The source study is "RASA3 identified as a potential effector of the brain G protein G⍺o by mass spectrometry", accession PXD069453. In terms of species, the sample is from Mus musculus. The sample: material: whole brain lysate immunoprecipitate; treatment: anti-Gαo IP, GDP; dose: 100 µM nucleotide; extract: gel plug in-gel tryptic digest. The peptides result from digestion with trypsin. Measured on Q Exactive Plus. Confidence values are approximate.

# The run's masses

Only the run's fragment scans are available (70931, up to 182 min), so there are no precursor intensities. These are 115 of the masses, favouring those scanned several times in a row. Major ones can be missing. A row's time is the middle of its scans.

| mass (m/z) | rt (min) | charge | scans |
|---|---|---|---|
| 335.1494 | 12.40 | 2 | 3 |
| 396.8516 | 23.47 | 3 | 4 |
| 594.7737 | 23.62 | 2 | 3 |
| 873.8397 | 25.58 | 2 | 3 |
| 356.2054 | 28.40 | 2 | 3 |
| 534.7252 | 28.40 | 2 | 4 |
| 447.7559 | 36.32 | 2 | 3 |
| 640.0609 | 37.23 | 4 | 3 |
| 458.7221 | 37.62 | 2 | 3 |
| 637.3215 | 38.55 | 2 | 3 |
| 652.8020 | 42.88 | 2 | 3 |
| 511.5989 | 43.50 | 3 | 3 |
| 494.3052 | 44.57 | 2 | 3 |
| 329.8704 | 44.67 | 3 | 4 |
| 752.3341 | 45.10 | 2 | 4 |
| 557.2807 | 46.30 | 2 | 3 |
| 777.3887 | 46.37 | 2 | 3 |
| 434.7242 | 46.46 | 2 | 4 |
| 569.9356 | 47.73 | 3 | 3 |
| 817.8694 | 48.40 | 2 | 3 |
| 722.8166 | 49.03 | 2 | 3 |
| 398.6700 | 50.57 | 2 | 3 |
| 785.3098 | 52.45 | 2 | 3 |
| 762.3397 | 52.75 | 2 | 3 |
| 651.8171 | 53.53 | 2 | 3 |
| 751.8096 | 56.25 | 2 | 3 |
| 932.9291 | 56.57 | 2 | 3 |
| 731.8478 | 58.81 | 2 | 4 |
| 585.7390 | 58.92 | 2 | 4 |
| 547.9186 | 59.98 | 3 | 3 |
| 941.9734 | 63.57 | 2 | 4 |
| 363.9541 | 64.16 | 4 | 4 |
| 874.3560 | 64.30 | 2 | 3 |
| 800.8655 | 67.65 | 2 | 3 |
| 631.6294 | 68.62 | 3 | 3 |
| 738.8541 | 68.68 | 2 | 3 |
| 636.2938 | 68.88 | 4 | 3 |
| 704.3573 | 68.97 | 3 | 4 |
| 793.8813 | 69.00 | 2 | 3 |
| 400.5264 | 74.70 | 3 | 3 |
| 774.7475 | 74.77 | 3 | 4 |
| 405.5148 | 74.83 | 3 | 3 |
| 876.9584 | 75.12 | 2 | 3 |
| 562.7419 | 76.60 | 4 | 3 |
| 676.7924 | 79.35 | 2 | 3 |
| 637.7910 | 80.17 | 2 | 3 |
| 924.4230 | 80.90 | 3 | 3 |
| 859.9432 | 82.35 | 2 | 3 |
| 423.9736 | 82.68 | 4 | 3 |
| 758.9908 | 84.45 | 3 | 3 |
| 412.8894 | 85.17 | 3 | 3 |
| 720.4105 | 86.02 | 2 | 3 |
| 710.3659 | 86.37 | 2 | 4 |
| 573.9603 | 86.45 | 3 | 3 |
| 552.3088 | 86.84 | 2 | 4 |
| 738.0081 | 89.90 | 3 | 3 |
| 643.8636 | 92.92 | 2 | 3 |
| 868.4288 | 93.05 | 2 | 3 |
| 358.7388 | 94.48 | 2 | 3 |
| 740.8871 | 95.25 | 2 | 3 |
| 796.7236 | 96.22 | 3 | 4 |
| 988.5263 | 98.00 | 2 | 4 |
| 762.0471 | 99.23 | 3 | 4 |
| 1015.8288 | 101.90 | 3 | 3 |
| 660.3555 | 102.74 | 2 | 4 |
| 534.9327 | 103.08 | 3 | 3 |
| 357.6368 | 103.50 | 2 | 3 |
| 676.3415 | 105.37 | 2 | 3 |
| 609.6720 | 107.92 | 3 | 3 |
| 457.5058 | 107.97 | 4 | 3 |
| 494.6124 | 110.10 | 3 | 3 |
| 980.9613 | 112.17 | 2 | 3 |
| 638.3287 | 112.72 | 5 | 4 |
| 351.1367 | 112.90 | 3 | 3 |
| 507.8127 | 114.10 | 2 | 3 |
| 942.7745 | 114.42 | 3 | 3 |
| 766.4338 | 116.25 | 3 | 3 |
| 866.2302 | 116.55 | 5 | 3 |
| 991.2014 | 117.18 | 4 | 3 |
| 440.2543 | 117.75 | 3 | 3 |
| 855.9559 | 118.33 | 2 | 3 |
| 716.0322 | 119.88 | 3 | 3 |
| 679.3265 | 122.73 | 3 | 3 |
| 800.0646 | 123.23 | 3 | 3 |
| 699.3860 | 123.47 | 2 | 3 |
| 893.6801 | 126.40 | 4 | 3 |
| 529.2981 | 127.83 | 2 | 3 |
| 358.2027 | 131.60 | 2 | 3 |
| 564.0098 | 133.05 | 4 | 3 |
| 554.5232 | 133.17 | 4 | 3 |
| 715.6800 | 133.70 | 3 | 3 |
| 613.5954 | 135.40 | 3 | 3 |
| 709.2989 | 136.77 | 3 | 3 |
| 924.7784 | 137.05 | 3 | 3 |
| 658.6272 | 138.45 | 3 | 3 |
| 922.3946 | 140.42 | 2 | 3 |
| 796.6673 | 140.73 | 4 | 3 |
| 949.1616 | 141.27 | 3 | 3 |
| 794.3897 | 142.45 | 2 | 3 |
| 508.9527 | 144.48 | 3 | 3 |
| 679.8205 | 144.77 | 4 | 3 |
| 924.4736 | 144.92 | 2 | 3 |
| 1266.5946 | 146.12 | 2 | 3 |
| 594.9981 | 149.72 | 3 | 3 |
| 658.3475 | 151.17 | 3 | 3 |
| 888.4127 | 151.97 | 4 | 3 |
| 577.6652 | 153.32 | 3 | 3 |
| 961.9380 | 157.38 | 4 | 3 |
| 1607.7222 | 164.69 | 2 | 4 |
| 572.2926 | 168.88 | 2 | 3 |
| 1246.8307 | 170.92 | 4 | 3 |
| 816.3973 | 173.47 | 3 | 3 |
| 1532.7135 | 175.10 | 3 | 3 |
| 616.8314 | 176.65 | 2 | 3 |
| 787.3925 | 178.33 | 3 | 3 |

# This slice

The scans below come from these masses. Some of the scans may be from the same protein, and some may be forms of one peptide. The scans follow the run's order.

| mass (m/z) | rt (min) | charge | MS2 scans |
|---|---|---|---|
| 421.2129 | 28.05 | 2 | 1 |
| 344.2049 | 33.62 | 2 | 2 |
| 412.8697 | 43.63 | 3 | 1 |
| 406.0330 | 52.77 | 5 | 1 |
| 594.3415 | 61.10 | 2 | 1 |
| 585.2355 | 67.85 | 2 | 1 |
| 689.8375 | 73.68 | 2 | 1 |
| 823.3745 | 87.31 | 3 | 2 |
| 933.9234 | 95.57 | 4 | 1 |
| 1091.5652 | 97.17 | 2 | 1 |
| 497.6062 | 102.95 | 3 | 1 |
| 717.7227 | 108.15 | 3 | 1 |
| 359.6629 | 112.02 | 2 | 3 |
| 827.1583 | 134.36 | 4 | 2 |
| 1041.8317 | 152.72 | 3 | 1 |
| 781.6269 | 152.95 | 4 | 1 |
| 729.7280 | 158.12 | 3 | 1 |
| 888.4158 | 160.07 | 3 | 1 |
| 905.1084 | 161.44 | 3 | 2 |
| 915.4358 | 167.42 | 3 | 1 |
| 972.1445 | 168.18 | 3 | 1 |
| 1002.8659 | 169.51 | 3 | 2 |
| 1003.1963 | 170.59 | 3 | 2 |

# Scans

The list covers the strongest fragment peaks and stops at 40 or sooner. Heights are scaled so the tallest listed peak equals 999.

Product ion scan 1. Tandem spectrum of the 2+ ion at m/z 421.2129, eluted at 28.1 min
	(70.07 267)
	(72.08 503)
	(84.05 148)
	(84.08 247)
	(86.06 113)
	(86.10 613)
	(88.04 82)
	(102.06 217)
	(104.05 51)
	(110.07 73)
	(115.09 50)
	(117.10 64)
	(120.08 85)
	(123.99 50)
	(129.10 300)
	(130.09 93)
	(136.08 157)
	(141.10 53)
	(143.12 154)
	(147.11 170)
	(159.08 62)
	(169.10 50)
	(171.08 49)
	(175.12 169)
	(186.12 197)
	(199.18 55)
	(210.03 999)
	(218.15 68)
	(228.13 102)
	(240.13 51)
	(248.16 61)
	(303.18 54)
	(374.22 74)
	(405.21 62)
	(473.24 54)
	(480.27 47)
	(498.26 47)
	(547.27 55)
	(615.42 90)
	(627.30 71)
Assigned peaks: nothing assigned
Match: not identified

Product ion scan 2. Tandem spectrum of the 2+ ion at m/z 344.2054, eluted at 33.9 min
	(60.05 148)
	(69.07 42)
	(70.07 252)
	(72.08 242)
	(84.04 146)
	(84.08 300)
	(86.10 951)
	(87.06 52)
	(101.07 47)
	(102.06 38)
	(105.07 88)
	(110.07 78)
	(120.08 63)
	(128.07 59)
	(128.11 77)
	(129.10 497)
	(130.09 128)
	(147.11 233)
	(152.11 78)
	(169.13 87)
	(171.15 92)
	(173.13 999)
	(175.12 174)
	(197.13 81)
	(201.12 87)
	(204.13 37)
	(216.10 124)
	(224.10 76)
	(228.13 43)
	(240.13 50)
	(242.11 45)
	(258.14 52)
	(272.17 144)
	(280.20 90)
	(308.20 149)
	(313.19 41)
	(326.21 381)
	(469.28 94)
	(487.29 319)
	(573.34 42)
Assigned peaks:
60.05 a1
70.07 Imm-P
72.08 Imm-V
84.08 Imm-K-NH3
86.10 Imm-L/I
129.10 y1-H2O
130.09 y1-NH3
147.11 y1
169.13 internal-PV-CO
173.13 a2
197.13 internal-PV
201.12 b2
224.10 internal-GSP-H2O
240.13 b3-H2O
242.11 internal-GSP
258.14 b3
326.21 y3-NH3
469.28 y5-H2O
487.29 y5
Match: SIGSPVK
Assignment confidence: 0.55
Alternative assignments: something else (0.45)

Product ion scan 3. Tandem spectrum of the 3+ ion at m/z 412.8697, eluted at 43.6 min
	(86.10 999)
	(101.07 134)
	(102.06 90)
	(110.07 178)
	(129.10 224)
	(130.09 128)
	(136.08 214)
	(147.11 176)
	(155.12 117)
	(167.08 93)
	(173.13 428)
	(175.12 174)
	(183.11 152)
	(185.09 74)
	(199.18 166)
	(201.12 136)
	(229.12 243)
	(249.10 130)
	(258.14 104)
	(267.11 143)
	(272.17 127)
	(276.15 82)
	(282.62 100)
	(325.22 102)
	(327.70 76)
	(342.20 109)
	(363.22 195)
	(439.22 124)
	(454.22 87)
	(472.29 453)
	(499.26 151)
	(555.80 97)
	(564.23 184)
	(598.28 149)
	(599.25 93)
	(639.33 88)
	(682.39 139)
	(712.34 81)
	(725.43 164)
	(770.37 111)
Assigned peaks:
102.06 Imm-E
110.07 Imm-H
129.10 y1-H2O
130.09 y1-NH3
136.08 Imm-Y
147.11 y1
173.13 a2
183.11 b2-H2O
201.12 b2
258.14 y2-H2O
276.15 y2
439.22 y3
454.22 y7++
639.33 y5
770.37 y6
Match: TVEHMTVYEK
Assignment confidence: 0.99

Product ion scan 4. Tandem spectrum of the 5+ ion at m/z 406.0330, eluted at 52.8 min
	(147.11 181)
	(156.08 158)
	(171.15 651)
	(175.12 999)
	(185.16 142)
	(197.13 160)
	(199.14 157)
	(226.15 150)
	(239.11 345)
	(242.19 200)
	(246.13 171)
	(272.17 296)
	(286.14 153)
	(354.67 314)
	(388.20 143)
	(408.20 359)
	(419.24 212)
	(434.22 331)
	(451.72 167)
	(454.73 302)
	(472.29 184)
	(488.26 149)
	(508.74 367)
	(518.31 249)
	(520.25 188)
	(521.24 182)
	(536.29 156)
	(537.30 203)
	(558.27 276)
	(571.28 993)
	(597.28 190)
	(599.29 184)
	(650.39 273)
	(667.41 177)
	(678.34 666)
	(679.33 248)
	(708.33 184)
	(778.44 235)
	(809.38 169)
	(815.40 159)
Assigned peaks:
175.12 y1
242.19 b2
286.14 y4++
354.67 y5++
434.22 y3
454.73 y7++
571.28 y4
650.39 internal-PKPVEV
708.33 y5
809.38 y6
Match: IKPKPVEVQVVTHHMQR
Assignment confidence: 0.99
Further peaks fit a co-eluting peptide: VVNSHC[+57.0215]VFPR, 3+, precursor 405.54. Ions: b2 199.14, y2 272.17, y3 419.24, y4 518.31, y5 678.34, y6 815.40

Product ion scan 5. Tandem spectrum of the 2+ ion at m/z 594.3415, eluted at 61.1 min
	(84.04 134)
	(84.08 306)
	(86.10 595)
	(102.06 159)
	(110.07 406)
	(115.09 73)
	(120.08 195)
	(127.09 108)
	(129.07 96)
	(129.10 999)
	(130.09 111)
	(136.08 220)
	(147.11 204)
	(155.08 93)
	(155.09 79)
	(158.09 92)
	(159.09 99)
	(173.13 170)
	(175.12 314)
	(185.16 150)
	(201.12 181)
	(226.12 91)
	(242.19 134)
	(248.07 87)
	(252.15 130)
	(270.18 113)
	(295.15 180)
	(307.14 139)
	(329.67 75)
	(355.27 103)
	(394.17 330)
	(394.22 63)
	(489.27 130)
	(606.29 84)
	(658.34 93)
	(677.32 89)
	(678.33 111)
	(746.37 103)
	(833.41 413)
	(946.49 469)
Assigned peaks:
84.04 Imm-E-H2O
84.08 Imm-K-NH3
86.10 Imm-L/I
102.06 Imm-E
158.09 y1-NH3
175.12 y1
242.19 b2
355.27 b3
489.27 y5
746.37 y7
833.41 y8
946.49 y9
Match: LKLSQELSGGR
Assignment confidence: 0.99

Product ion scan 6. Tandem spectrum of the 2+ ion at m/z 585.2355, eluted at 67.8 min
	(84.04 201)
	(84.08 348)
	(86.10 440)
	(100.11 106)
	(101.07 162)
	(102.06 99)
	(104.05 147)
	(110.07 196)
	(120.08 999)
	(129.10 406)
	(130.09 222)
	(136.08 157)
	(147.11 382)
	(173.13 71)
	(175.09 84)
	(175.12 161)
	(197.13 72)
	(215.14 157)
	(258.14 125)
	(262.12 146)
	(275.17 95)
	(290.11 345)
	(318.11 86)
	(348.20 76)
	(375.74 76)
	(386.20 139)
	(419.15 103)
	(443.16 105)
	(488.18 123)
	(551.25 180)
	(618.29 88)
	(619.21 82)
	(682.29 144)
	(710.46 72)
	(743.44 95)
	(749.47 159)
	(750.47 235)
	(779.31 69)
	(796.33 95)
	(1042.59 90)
Assigned peaks:
84.04 a1
84.08 Imm-K-NH3
101.07 Imm-Q
102.06 Imm-E
104.05 Imm-M
120.08 Imm-F
129.10 y1-H2O
130.09 y1-NH3
147.11 y1
258.14 y2-NH3
262.12 internal-FN
275.17 y2
386.20 y3-H2O
488.18 b4
551.25 y4
618.29 y5-CH4SO
619.21 b5
682.29 y5
779.31 y6-NH3
796.33 y6
Match: [-17.0265]-QDFNMM[+15.9949]EQK
Assignment confidence: 0.98

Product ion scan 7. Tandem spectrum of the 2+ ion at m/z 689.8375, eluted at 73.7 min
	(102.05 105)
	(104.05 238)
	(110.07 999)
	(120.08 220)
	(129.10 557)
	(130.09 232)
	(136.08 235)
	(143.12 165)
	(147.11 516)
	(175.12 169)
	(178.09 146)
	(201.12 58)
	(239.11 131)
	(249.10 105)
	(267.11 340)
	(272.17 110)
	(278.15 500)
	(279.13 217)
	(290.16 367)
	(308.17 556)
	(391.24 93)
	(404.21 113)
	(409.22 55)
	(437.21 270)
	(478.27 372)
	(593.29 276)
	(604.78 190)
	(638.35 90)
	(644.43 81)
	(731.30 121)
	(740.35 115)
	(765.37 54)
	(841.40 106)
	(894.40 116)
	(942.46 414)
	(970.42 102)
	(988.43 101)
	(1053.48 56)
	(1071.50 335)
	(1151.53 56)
Assigned peaks:
102.05 Imm-E
136.08 Imm-Y
175.12 y1
272.17 y2
765.37 y6
894.40 y7
1151.53 y10
Match: LNSAVEC[+57.0215]VAYPR
Assignment confidence: 0.40
Alternative assignments: something else (0.60)

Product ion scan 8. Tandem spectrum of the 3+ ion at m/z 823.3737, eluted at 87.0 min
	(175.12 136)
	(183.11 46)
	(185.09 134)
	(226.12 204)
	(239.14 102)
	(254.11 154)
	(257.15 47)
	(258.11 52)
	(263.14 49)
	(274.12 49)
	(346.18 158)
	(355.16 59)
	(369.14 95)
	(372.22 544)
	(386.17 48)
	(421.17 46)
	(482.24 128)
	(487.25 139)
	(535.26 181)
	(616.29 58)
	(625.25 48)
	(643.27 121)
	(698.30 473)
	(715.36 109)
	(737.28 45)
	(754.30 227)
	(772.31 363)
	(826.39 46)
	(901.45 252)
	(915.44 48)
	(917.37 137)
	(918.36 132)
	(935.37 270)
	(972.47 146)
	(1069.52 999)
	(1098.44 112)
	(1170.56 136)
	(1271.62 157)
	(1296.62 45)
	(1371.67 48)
Assigned peaks:
226.12 internal-PQ
254.11 b2-H2O
258.11 internal-QE
263.14 internal-YV
355.16 internal-PGAE
369.14 b3-H2O
372.22 y3
386.17 internal-QQE
421.17 internal-QEY
487.25 y4
535.26 y10++
616.29 y5
625.25 b5-H2O
643.27 b5
715.36 y6
754.30 b6-H2O
772.31 b6
826.39 y7-H2O
915.44 y8
917.37 b7-H2O
918.36 b7-NH3
935.37 b7
972.47 y9
1069.52 y10
1098.44 b8
1170.56 y11
1271.62 y12
Match: [+42.0106]-TQDQQEYYVTTPGAEVEDPQK
Assignment confidence: 0.90

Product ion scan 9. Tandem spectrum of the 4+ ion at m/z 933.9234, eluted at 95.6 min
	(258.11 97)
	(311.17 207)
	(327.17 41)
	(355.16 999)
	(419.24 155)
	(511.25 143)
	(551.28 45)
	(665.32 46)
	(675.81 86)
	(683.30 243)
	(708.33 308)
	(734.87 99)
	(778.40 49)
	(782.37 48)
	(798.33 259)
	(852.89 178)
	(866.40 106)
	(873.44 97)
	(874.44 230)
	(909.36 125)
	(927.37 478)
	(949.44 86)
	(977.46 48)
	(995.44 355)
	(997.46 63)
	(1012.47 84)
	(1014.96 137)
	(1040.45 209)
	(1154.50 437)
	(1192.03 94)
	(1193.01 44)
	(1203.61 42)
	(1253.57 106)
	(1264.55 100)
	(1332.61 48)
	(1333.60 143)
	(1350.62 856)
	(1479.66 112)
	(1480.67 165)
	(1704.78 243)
Assigned peaks:
258.11 internal-QE
311.17 internal-PVN
355.16 internal-PQE
419.24 b3
511.25 y4
551.28 internal-PQEPV
675.81 y12++
683.30 y6
708.33 b6
782.37 b14-H2O++
798.33 y7
852.89 y15++
866.40 b8
909.36 y8-H2O
927.37 y8
949.44 b17++
995.44 b9
1014.96 b18++
1040.45 y9
1154.50 y10
1192.03 b21++
1253.57 y11
1332.61 y12-H2O
1333.60 y12-NH3
1350.62 y12
1479.66 y13
1480.67 y13 isotope
1704.78 y15
Match: RYVSSDGTEKEEVTMQGMPQEPVNIEDGDNYSK
Assignment confidence: 0.99

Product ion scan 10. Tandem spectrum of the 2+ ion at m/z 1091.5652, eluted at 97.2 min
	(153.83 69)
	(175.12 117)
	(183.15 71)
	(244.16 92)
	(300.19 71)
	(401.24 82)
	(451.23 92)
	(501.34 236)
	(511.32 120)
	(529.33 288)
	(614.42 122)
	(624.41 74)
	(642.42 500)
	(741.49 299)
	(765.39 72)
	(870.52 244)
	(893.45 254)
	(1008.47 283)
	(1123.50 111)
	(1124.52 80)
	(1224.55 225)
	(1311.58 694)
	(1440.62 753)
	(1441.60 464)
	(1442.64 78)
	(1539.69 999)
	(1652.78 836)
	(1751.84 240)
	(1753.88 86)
Assigned peaks:
175.12 y1
300.19 internal-SLV
401.24 internal-TSLV
451.23 y3
501.34 a5
511.32 b5-H2O
529.33 b5
614.42 a6
624.41 b6-H2O
642.42 b6
741.49 b7
765.39 y6
870.52 b8
893.45 y7
1008.47 y8
1123.50 y9
1224.55 y10
1311.58 y11
1440.62 y12
1539.69 y13
1652.78 y14
1751.84 y15
Match: KTSLVIVESTDDQSQVFER via the M+1 peak
Assignment confidence: 0.90

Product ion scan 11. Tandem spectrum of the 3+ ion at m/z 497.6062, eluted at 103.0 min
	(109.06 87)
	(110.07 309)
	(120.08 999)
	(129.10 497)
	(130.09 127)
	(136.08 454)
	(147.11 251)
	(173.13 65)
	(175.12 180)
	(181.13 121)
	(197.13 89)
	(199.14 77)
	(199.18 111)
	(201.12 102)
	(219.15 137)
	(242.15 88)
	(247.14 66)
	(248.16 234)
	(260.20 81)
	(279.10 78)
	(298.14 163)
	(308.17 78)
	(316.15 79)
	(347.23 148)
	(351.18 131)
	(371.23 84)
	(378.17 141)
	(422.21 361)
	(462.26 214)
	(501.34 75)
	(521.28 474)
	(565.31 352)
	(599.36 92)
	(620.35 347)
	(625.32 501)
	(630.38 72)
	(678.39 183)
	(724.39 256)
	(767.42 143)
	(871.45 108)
Assigned peaks:
110.07 Imm-H
120.08 Imm-F
129.10 y1-H2O
130.09 y1-NH3
136.08 Imm-Y
147.11 y1
173.13 internal-VT-CO
199.14 internal-VV
201.12 internal-VT
219.15 internal-VF-CO
247.14 internal-VF
248.16 y2
279.10 internal-YD
298.14 internal-DVT-H2O
308.17 internal-VHA
316.15 internal-DVT
347.23 y3
351.18 b3
378.17 internal-VYD
422.21 b4
462.26 y4
521.28 b5
620.35 b6
625.32 y5
724.39 y6
767.42 b7
871.45 y7
Match: NVHAVVFVYDVTK
Assignment confidence: 0.99

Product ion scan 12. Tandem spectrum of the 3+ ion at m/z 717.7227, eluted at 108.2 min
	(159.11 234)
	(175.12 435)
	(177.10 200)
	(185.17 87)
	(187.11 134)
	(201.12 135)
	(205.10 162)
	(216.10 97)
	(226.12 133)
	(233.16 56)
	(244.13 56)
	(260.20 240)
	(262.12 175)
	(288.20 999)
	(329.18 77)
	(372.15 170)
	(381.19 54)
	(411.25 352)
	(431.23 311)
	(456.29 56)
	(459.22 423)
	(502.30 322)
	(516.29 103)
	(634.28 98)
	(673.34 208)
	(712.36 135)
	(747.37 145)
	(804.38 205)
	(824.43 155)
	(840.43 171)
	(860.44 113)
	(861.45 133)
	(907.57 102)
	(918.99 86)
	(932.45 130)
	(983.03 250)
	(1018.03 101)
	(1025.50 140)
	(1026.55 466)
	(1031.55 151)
Assigned peaks:
159.11 a2
175.12 y1
187.11 b2
216.10 internal-SGA
226.12 b3-H2O
244.13 b3
329.18 internal-SGAL
411.25 y3
673.34 y5
804.38 y6
907.57 b9
918.99 y15++
932.45 y7
983.03 y17++
1018.03 y18-NH3++
1026.55 y18++
Match: VSGALIRPLPSQQMFDHVR
Assignment confidence: 0.99
Further peaks fit a co-eluting peptide: GFGFGQGAGALVHSE, 2+, precursor 717.34. Ions: b2 205.10, b3 262.12, y3 372.15, y7 712.36, y11 1025.50

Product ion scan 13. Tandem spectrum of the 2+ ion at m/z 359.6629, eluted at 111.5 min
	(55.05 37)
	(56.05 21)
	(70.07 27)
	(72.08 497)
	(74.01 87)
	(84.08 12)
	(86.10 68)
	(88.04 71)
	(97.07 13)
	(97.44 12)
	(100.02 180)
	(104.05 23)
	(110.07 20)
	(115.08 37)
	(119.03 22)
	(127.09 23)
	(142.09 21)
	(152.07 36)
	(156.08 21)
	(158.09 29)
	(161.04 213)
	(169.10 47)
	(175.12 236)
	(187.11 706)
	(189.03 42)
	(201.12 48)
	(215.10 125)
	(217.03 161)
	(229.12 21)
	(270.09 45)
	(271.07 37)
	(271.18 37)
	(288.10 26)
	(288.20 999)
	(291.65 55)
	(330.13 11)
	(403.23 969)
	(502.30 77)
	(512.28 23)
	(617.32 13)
Assigned peaks: nothing assigned
Match: unidentified

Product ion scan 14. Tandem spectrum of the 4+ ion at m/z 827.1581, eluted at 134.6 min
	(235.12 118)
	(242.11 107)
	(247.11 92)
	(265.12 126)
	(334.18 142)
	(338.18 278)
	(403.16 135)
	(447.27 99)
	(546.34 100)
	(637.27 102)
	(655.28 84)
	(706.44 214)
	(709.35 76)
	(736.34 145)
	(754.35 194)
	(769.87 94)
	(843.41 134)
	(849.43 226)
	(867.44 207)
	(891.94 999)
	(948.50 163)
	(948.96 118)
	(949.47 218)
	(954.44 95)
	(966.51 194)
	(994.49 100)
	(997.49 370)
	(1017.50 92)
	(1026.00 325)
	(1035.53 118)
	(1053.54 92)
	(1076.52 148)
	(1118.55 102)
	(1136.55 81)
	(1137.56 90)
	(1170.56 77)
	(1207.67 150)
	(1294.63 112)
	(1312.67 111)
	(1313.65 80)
Assigned peaks:
235.12 internal-PH
265.12 a2
338.18 y2
403.16 b3-H2O
546.34 internal-PHVIV
637.27 b5-H2O
655.28 b5
709.35 y5
736.34 b6-H2O
754.35 b6
769.87 y12++
843.41 y13++
849.43 b7-H2O
867.44 b7
891.94 y14++
948.50 b8-H2O
948.96 y15++
949.47 b8-NH3
966.51 b8
994.49 y7
997.49 y16++
1026.00 y17++
1035.53 b9-H2O
1053.54 b9
1076.52 y18++
1137.56 b10-NH3
1170.56 y20++
1294.63 b12-H2O
1312.67 b12
Match: EYQPHVIVSTTGPNPFNTLTDRELEEYR
Assignment confidence: 0.99

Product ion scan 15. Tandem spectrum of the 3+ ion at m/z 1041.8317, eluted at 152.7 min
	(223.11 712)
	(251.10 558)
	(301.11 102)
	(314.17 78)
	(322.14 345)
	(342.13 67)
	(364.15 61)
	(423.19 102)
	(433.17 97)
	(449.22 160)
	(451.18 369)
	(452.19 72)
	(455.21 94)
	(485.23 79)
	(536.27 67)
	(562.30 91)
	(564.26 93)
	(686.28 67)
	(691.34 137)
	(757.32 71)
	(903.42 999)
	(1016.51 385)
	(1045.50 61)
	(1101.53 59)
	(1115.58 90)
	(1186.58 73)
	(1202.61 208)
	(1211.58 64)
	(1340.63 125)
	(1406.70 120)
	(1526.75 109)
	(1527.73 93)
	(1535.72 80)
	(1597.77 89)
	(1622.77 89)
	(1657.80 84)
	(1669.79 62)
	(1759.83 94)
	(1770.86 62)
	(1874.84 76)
Assigned peaks:
223.11 a2
251.10 b2
314.17 internal-AEI
322.14 b3
342.13 internal-PDE
364.15 internal-YAE
423.19 a4
433.17 b4-H2O
449.22 y4
451.18 b4
455.21 internal-LPDE
562.30 y5
564.26 b5
686.28 internal-PDELC[+57.0215]A
691.34 y6
903.42 y8
1016.51 y9
1101.53 y20++
1115.58 y10
1202.61 y11
1406.70 y13
1622.77 y15
1759.83 y16
1874.84 y17
Match: SYAEIEQTITLDHSEGFSVLPDELC[+57.0215]AAK
Assignment confidence: 0.99

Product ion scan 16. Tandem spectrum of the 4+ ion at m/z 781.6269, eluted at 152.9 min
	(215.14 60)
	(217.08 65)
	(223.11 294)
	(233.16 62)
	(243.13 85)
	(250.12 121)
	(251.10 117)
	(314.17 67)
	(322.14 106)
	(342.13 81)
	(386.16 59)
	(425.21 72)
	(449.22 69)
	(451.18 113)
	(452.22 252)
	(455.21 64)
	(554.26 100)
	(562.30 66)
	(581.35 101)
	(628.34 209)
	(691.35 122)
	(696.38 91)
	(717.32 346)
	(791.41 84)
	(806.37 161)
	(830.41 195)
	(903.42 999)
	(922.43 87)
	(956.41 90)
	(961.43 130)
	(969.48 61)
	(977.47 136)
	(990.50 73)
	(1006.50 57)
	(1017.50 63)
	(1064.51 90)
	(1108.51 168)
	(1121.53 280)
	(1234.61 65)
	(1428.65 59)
Same neutral mass as scan 15, in a different charge state and at about the same time. Recurring here: that scan's b2, b3, b4, y4, y5, y6 and y8.
Assigned peaks:
215.14 internal-TI
217.08 internal-SE
223.11 a2
243.13 internal-EI
251.10 b2
314.17 internal-AEI
322.14 b3
342.13 internal-PDE
449.22 y4
451.18 b4
452.22 y8++
455.21 internal-LPDE
562.30 y5
691.35 y6
806.37 y7
903.42 y8
961.43 b17++
1017.50 b9-H2O
Match: SYAEIEQTITLDHSEGFSVLPDELC[+57.0215]AAK
Assignment confidence: 0.90

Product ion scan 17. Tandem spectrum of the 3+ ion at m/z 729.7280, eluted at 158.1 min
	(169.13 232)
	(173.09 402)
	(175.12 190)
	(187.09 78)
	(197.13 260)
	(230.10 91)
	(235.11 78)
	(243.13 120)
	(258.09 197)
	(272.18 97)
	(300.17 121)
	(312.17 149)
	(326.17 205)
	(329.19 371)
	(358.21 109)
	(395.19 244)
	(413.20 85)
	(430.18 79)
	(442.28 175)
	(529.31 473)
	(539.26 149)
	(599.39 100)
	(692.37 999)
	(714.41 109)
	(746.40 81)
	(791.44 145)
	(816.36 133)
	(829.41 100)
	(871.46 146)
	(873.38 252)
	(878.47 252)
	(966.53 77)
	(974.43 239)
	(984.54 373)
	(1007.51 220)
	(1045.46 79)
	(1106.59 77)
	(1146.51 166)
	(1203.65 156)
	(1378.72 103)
Assigned peaks:
169.13 internal-PV-CO
175.12 y1
197.13 internal-PV
243.13 a2
312.17 y3-NH3
326.17 internal-PVE
329.19 y3
358.21 internal-PFL
413.20 internal-PVES
442.28 y4
529.31 y5
692.37 y6
791.44 y7
871.46 b7
878.47 y8
966.53 b8-H2O
984.54 b8
1007.51 y9
1106.59 y10
1203.65 y11
1378.72 b12-H2O
Match: [+42.0106]-DLDKPFLLPVESVYSIPGR
Assignment confidence: 0.75
Alternative assignments: something else (0.25)

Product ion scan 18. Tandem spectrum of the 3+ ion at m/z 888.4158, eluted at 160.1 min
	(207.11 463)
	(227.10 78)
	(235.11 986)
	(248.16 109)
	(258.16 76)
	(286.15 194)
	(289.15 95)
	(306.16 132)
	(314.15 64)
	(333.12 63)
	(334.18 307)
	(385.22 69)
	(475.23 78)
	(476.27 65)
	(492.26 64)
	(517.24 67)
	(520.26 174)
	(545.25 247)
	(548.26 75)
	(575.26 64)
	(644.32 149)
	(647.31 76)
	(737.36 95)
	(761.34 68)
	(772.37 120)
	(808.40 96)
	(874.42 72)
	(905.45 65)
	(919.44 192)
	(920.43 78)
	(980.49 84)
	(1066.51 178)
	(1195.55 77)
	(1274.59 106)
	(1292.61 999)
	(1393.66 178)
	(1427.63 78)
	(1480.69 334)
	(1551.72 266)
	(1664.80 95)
Assigned peaks:
207.11 a2
227.10 internal-PE
235.11 b2
248.16 y2
258.16 internal-VW-CO
286.15 internal-VW
314.15 y5-NH3++
333.12 internal-GGSM
334.18 b3
385.22 y3
492.26 a4
520.26 b4
545.25 y4
644.32 y5
772.37 y6
919.44 y7
1066.51 y8
1195.55 y9
1274.59 y10-H2O
1292.61 y10
1393.66 y11
1480.69 y12
1551.72 y13
1664.80 y14
Match: YAVWFGGSMLASTPEFFQVC[+57.0215]HTK
Assignment confidence: 0.99

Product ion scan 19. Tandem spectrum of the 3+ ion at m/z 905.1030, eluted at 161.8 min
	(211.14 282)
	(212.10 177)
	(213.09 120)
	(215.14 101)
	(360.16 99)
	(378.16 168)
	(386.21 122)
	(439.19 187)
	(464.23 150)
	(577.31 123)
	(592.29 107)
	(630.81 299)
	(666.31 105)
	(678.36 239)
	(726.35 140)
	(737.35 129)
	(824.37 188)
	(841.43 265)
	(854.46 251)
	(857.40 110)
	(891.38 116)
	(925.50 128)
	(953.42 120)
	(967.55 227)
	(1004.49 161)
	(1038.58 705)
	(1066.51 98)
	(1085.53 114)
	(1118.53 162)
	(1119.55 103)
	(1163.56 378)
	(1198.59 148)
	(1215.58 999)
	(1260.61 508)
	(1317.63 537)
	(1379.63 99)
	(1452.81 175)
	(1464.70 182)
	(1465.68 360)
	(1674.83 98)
Assigned peaks:
360.16 b3-H2O
378.16 b3
464.23 y4
577.31 y5
592.29 b5
678.36 y6
841.43 y7
1004.49 y8
1118.53 y9
1215.58 y10
1317.63 b12-H2O
1465.68 y12
Match: VDYLTPDFPSLSYPNYYTLMTGR
Assignment confidence: 0.90
Further peaks fit a co-eluting peptide: KPLDDTLALAPLFGPPLESAFDEQK, 3+, precursor 904.81. Ions: y5 666.31, y7 824.37, b8 854.46, y8 953.42, b9 967.55, b10 1038.58, y10 1163.56, y11 1260.61, b14 1452.81, y13 1464.70, y15 1674.83

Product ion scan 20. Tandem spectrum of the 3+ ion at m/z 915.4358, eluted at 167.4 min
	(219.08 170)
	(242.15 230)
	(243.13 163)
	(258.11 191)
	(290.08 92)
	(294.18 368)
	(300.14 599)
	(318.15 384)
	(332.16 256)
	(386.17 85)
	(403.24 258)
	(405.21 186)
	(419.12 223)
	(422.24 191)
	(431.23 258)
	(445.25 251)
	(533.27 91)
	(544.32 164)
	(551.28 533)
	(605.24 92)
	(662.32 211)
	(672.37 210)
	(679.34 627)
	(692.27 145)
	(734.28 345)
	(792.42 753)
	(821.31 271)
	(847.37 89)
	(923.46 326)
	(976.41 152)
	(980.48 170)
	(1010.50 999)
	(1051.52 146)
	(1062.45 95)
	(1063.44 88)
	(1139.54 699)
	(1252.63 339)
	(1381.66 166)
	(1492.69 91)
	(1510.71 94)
Assigned peaks:
219.08 internal-SM
242.15 internal-LQ
243.13 internal-EL
258.11 internal-QE
290.08 internal-C[+57.0215]E
294.18 y2
300.14 b3-H2O
318.15 b3
332.16 internal-SMI
386.17 internal-QEQ
403.24 a4
405.21 y3-NH3
419.12 internal-C[+57.0215]EE
422.24 y3
431.23 b4
445.25 internal-SMIL
533.27 y4-H2O
544.32 b5
551.28 y4
605.24 internal-PAFC[+57.0215]E
662.32 y5-NH3
672.37 b6
679.34 y5
734.28 internal-PAFC[+57.0215]EE
792.42 y6
923.46 y7
1010.50 y8
1139.54 y9
1252.63 y10
1381.66 y11
1492.69 b13
1510.71 y12
Match: VSMILQSPAFC[+57.0215]EELESMIQEQFK
Assignment confidence: 0.99

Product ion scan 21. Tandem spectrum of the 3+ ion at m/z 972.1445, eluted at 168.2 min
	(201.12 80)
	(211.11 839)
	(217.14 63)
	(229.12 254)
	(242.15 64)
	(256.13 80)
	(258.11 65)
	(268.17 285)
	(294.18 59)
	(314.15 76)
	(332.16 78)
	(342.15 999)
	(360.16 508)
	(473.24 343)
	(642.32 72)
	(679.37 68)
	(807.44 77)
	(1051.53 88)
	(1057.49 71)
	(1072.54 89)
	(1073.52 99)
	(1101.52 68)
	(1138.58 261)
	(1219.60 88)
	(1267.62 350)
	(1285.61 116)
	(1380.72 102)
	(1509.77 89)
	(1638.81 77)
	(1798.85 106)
Assigned peaks:
201.12 a2
211.11 b2-H2O
229.12 b2
242.15 internal-LQ
256.13 internal-SPA
258.11 internal-QE
332.16 a3
342.15 b3-H2O
360.16 b3
473.24 b4
679.37 y5
807.44 y6
1057.49 y17++
1138.58 y9
1267.62 y10
1380.72 y11
1509.77 y12
1638.81 y13
1798.85 y14
Match: [+42.0106]-VSMILQSPAFC[+57.0215]EELESMIQEQFKK
Assignment confidence: 0.90

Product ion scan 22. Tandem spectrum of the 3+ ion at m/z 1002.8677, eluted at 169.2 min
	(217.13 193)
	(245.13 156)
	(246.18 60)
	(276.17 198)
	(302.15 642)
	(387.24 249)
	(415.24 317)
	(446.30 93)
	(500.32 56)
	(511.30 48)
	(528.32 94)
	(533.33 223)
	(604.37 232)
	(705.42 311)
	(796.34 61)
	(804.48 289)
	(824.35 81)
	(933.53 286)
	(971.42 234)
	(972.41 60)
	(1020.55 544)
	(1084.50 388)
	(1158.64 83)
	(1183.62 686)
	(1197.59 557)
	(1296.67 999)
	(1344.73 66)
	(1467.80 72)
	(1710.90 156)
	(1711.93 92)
Assigned peaks:
217.13 internal-PF-CO
245.13 internal-PF
246.18 y2
302.15 internal-PFG
415.24 internal-PFGL
446.30 y4
511.30 internal-HFLI
528.32 internal-PFGLL
533.33 y5
604.37 y6
705.42 y7
804.48 y8
824.35 b7
933.53 y9
971.42 b8
1020.55 y10
1084.50 b9
1183.62 y11
1197.59 b10
1296.67 b11
1344.73 y24-H2O++
1710.90 b15
Match: VNSEQEHFLIVPFGLLYSEVTASSLVK
Assignment confidence: 0.99

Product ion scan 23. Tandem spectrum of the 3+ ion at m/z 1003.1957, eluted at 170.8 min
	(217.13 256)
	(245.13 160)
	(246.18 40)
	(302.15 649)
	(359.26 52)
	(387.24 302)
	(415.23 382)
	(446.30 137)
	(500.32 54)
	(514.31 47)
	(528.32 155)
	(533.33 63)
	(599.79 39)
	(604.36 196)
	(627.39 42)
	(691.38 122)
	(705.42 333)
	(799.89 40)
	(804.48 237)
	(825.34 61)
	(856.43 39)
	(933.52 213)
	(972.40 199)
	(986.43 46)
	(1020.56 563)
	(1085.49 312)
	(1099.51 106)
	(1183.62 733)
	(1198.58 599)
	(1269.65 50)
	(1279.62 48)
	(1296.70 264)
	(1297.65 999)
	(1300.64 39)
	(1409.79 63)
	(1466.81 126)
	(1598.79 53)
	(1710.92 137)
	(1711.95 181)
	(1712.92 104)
Relative to scan 22, the neutral mass is about 0.98 Da heavier. Shared peaks include scan 22's y4, y5, y6, y7, y8, y9, y10 and y11. Moved by the same mass: scan 22's b7 to 825.34, b8 to 972.40, b9 to 1085.49, b10 to 1198.58, b11 to 1297.65.
Assigned peaks:
217.13 internal-PF-CO
245.13 internal-PF
246.18 y2
302.15 internal-PFG
359.26 y3
415.23 internal-PFGL
446.30 y4
528.32 internal-PFGLL
533.33 y5
599.79 b10++
604.36 y6
691.38 internal-PFGLLY
705.42 y7
799.89 b14++
804.48 y8
825.34 b7
856.43 b15++
933.52 y9
972.40 b8
1020.56 y10
1085.49 b9
1183.62 y11
1198.58 b10
1269.65 a11
1279.62 b11-H2O
1296.70 y12
1297.65 b11
1409.79 y13
1466.81 y14
1598.79 b14
1710.92 y16
Match: VN[+0.9840]SEQEHFLIVPFGLLYSEVTASSLVK
Assignment confidence: 0.70
Alternative assignments: VNSEQ[+0.9840]EHFLIVPFGLLYSEVTASSLVK (0.25)
Localization is not certain.

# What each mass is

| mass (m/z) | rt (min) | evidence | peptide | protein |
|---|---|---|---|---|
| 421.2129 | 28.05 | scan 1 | unknown | - |
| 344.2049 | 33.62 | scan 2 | SIGSPVK (uncertain) | Tmx3, if the peptide is right |
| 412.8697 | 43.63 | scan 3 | TVEHMTVYEK | Enpp6 |
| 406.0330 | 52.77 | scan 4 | IKPKPVEVQVVTHHMQR | Actr3b |
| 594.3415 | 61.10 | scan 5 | LKLSQELSGGR | Actr3b |
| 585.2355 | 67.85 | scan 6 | [-17.0265]-QDFNMM[+15.9949]EQK | Add1 |
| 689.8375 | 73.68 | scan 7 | LNSAVEC[+57.0215]VAYPR (only a guess) | Mocs3, if the peptide is right |
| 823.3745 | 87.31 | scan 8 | [+42.0106]-TQDQQEYYVTTPGAEVEDPQK | Ank2 |
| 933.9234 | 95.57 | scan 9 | RYVSSDGTEKEEVTMQGMPQEPVNIEDGDNYSK | Ank2 |
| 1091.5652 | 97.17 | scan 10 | KTSLVIVESTDDQSQVFER via the M+1 peak | Ank2 |
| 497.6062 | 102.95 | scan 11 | NVHAVVFVYDVTK | Rab33a |
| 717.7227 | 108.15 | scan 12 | VSGALIRPLPSQQMFDHVR | Tmx3 |
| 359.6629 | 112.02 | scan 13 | unknown | - |
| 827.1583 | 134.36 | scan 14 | EYQPHVIVSTTGPNPFNTLTDRELEEYR | Add1 |
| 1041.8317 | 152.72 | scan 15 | SYAEIEQTITLDHSEGFSVLPDELC[+57.0215]AAK | Ank2 |
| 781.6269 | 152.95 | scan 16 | SYAEIEQTITLDHSEGFSVLPDELC[+57.0215]AAK | Ank2 |
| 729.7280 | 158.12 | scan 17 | [+42.0106]-DLDKPFLLPVESVYSIPGR (uncertain) | Tufm, if the peptide is right |
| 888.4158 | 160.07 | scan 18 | YAVWFGGSMLASTPEFFQVC[+57.0215]HTK | Actr3b |
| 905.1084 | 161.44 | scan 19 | VDYLTPDFPSLSYPNYYTLMTGR | Enpp6 |
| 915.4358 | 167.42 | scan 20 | VSMILQSPAFC[+57.0215]EELESMIQEQFK | Add1 |
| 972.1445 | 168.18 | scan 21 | [+42.0106]-VSMILQSPAFC[+57.0215]EELESMIQEQFKK | Add1 |
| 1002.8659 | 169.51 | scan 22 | VNSEQEHFLIVPFGLLYSEVTASSLVK | Add1 |
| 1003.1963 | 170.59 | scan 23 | VN[+0.9840]SEQEHFLIVPFGLLYSEVTASSLVK (site uncertain) | Add1 |

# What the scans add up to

- Scans 3 and 19: 2 peptides of Glycerophosphocholine cholinephosphodiesterase ENPP6 (Enpp6, Q8BGN3). These scans cover residues 60-82 and 292-301 of its 440 residues.
- Scans 4, 5 and 18: 3 peptides of Actin-related protein 3B (Actr3b, Q641P0). These scans cover residues 347-397 of its 418 residues.
- Scans 6, 14, 20, 21, 22 and 23: 5 peptides of Alpha-adducin (Add1, Q9QYC0). These scans cover residues 47-55, 58-81, 173-199 and 549-576 of its 735 residues.
- Scans 8, 9, 10, 15 and 16: 4 peptides of Ankyrin-2 (Ank2, Q8C8R3). These scans cover residues 3616-3643, 3708-3728, 3784-3802 and 3847-3879 of its 3898 residues.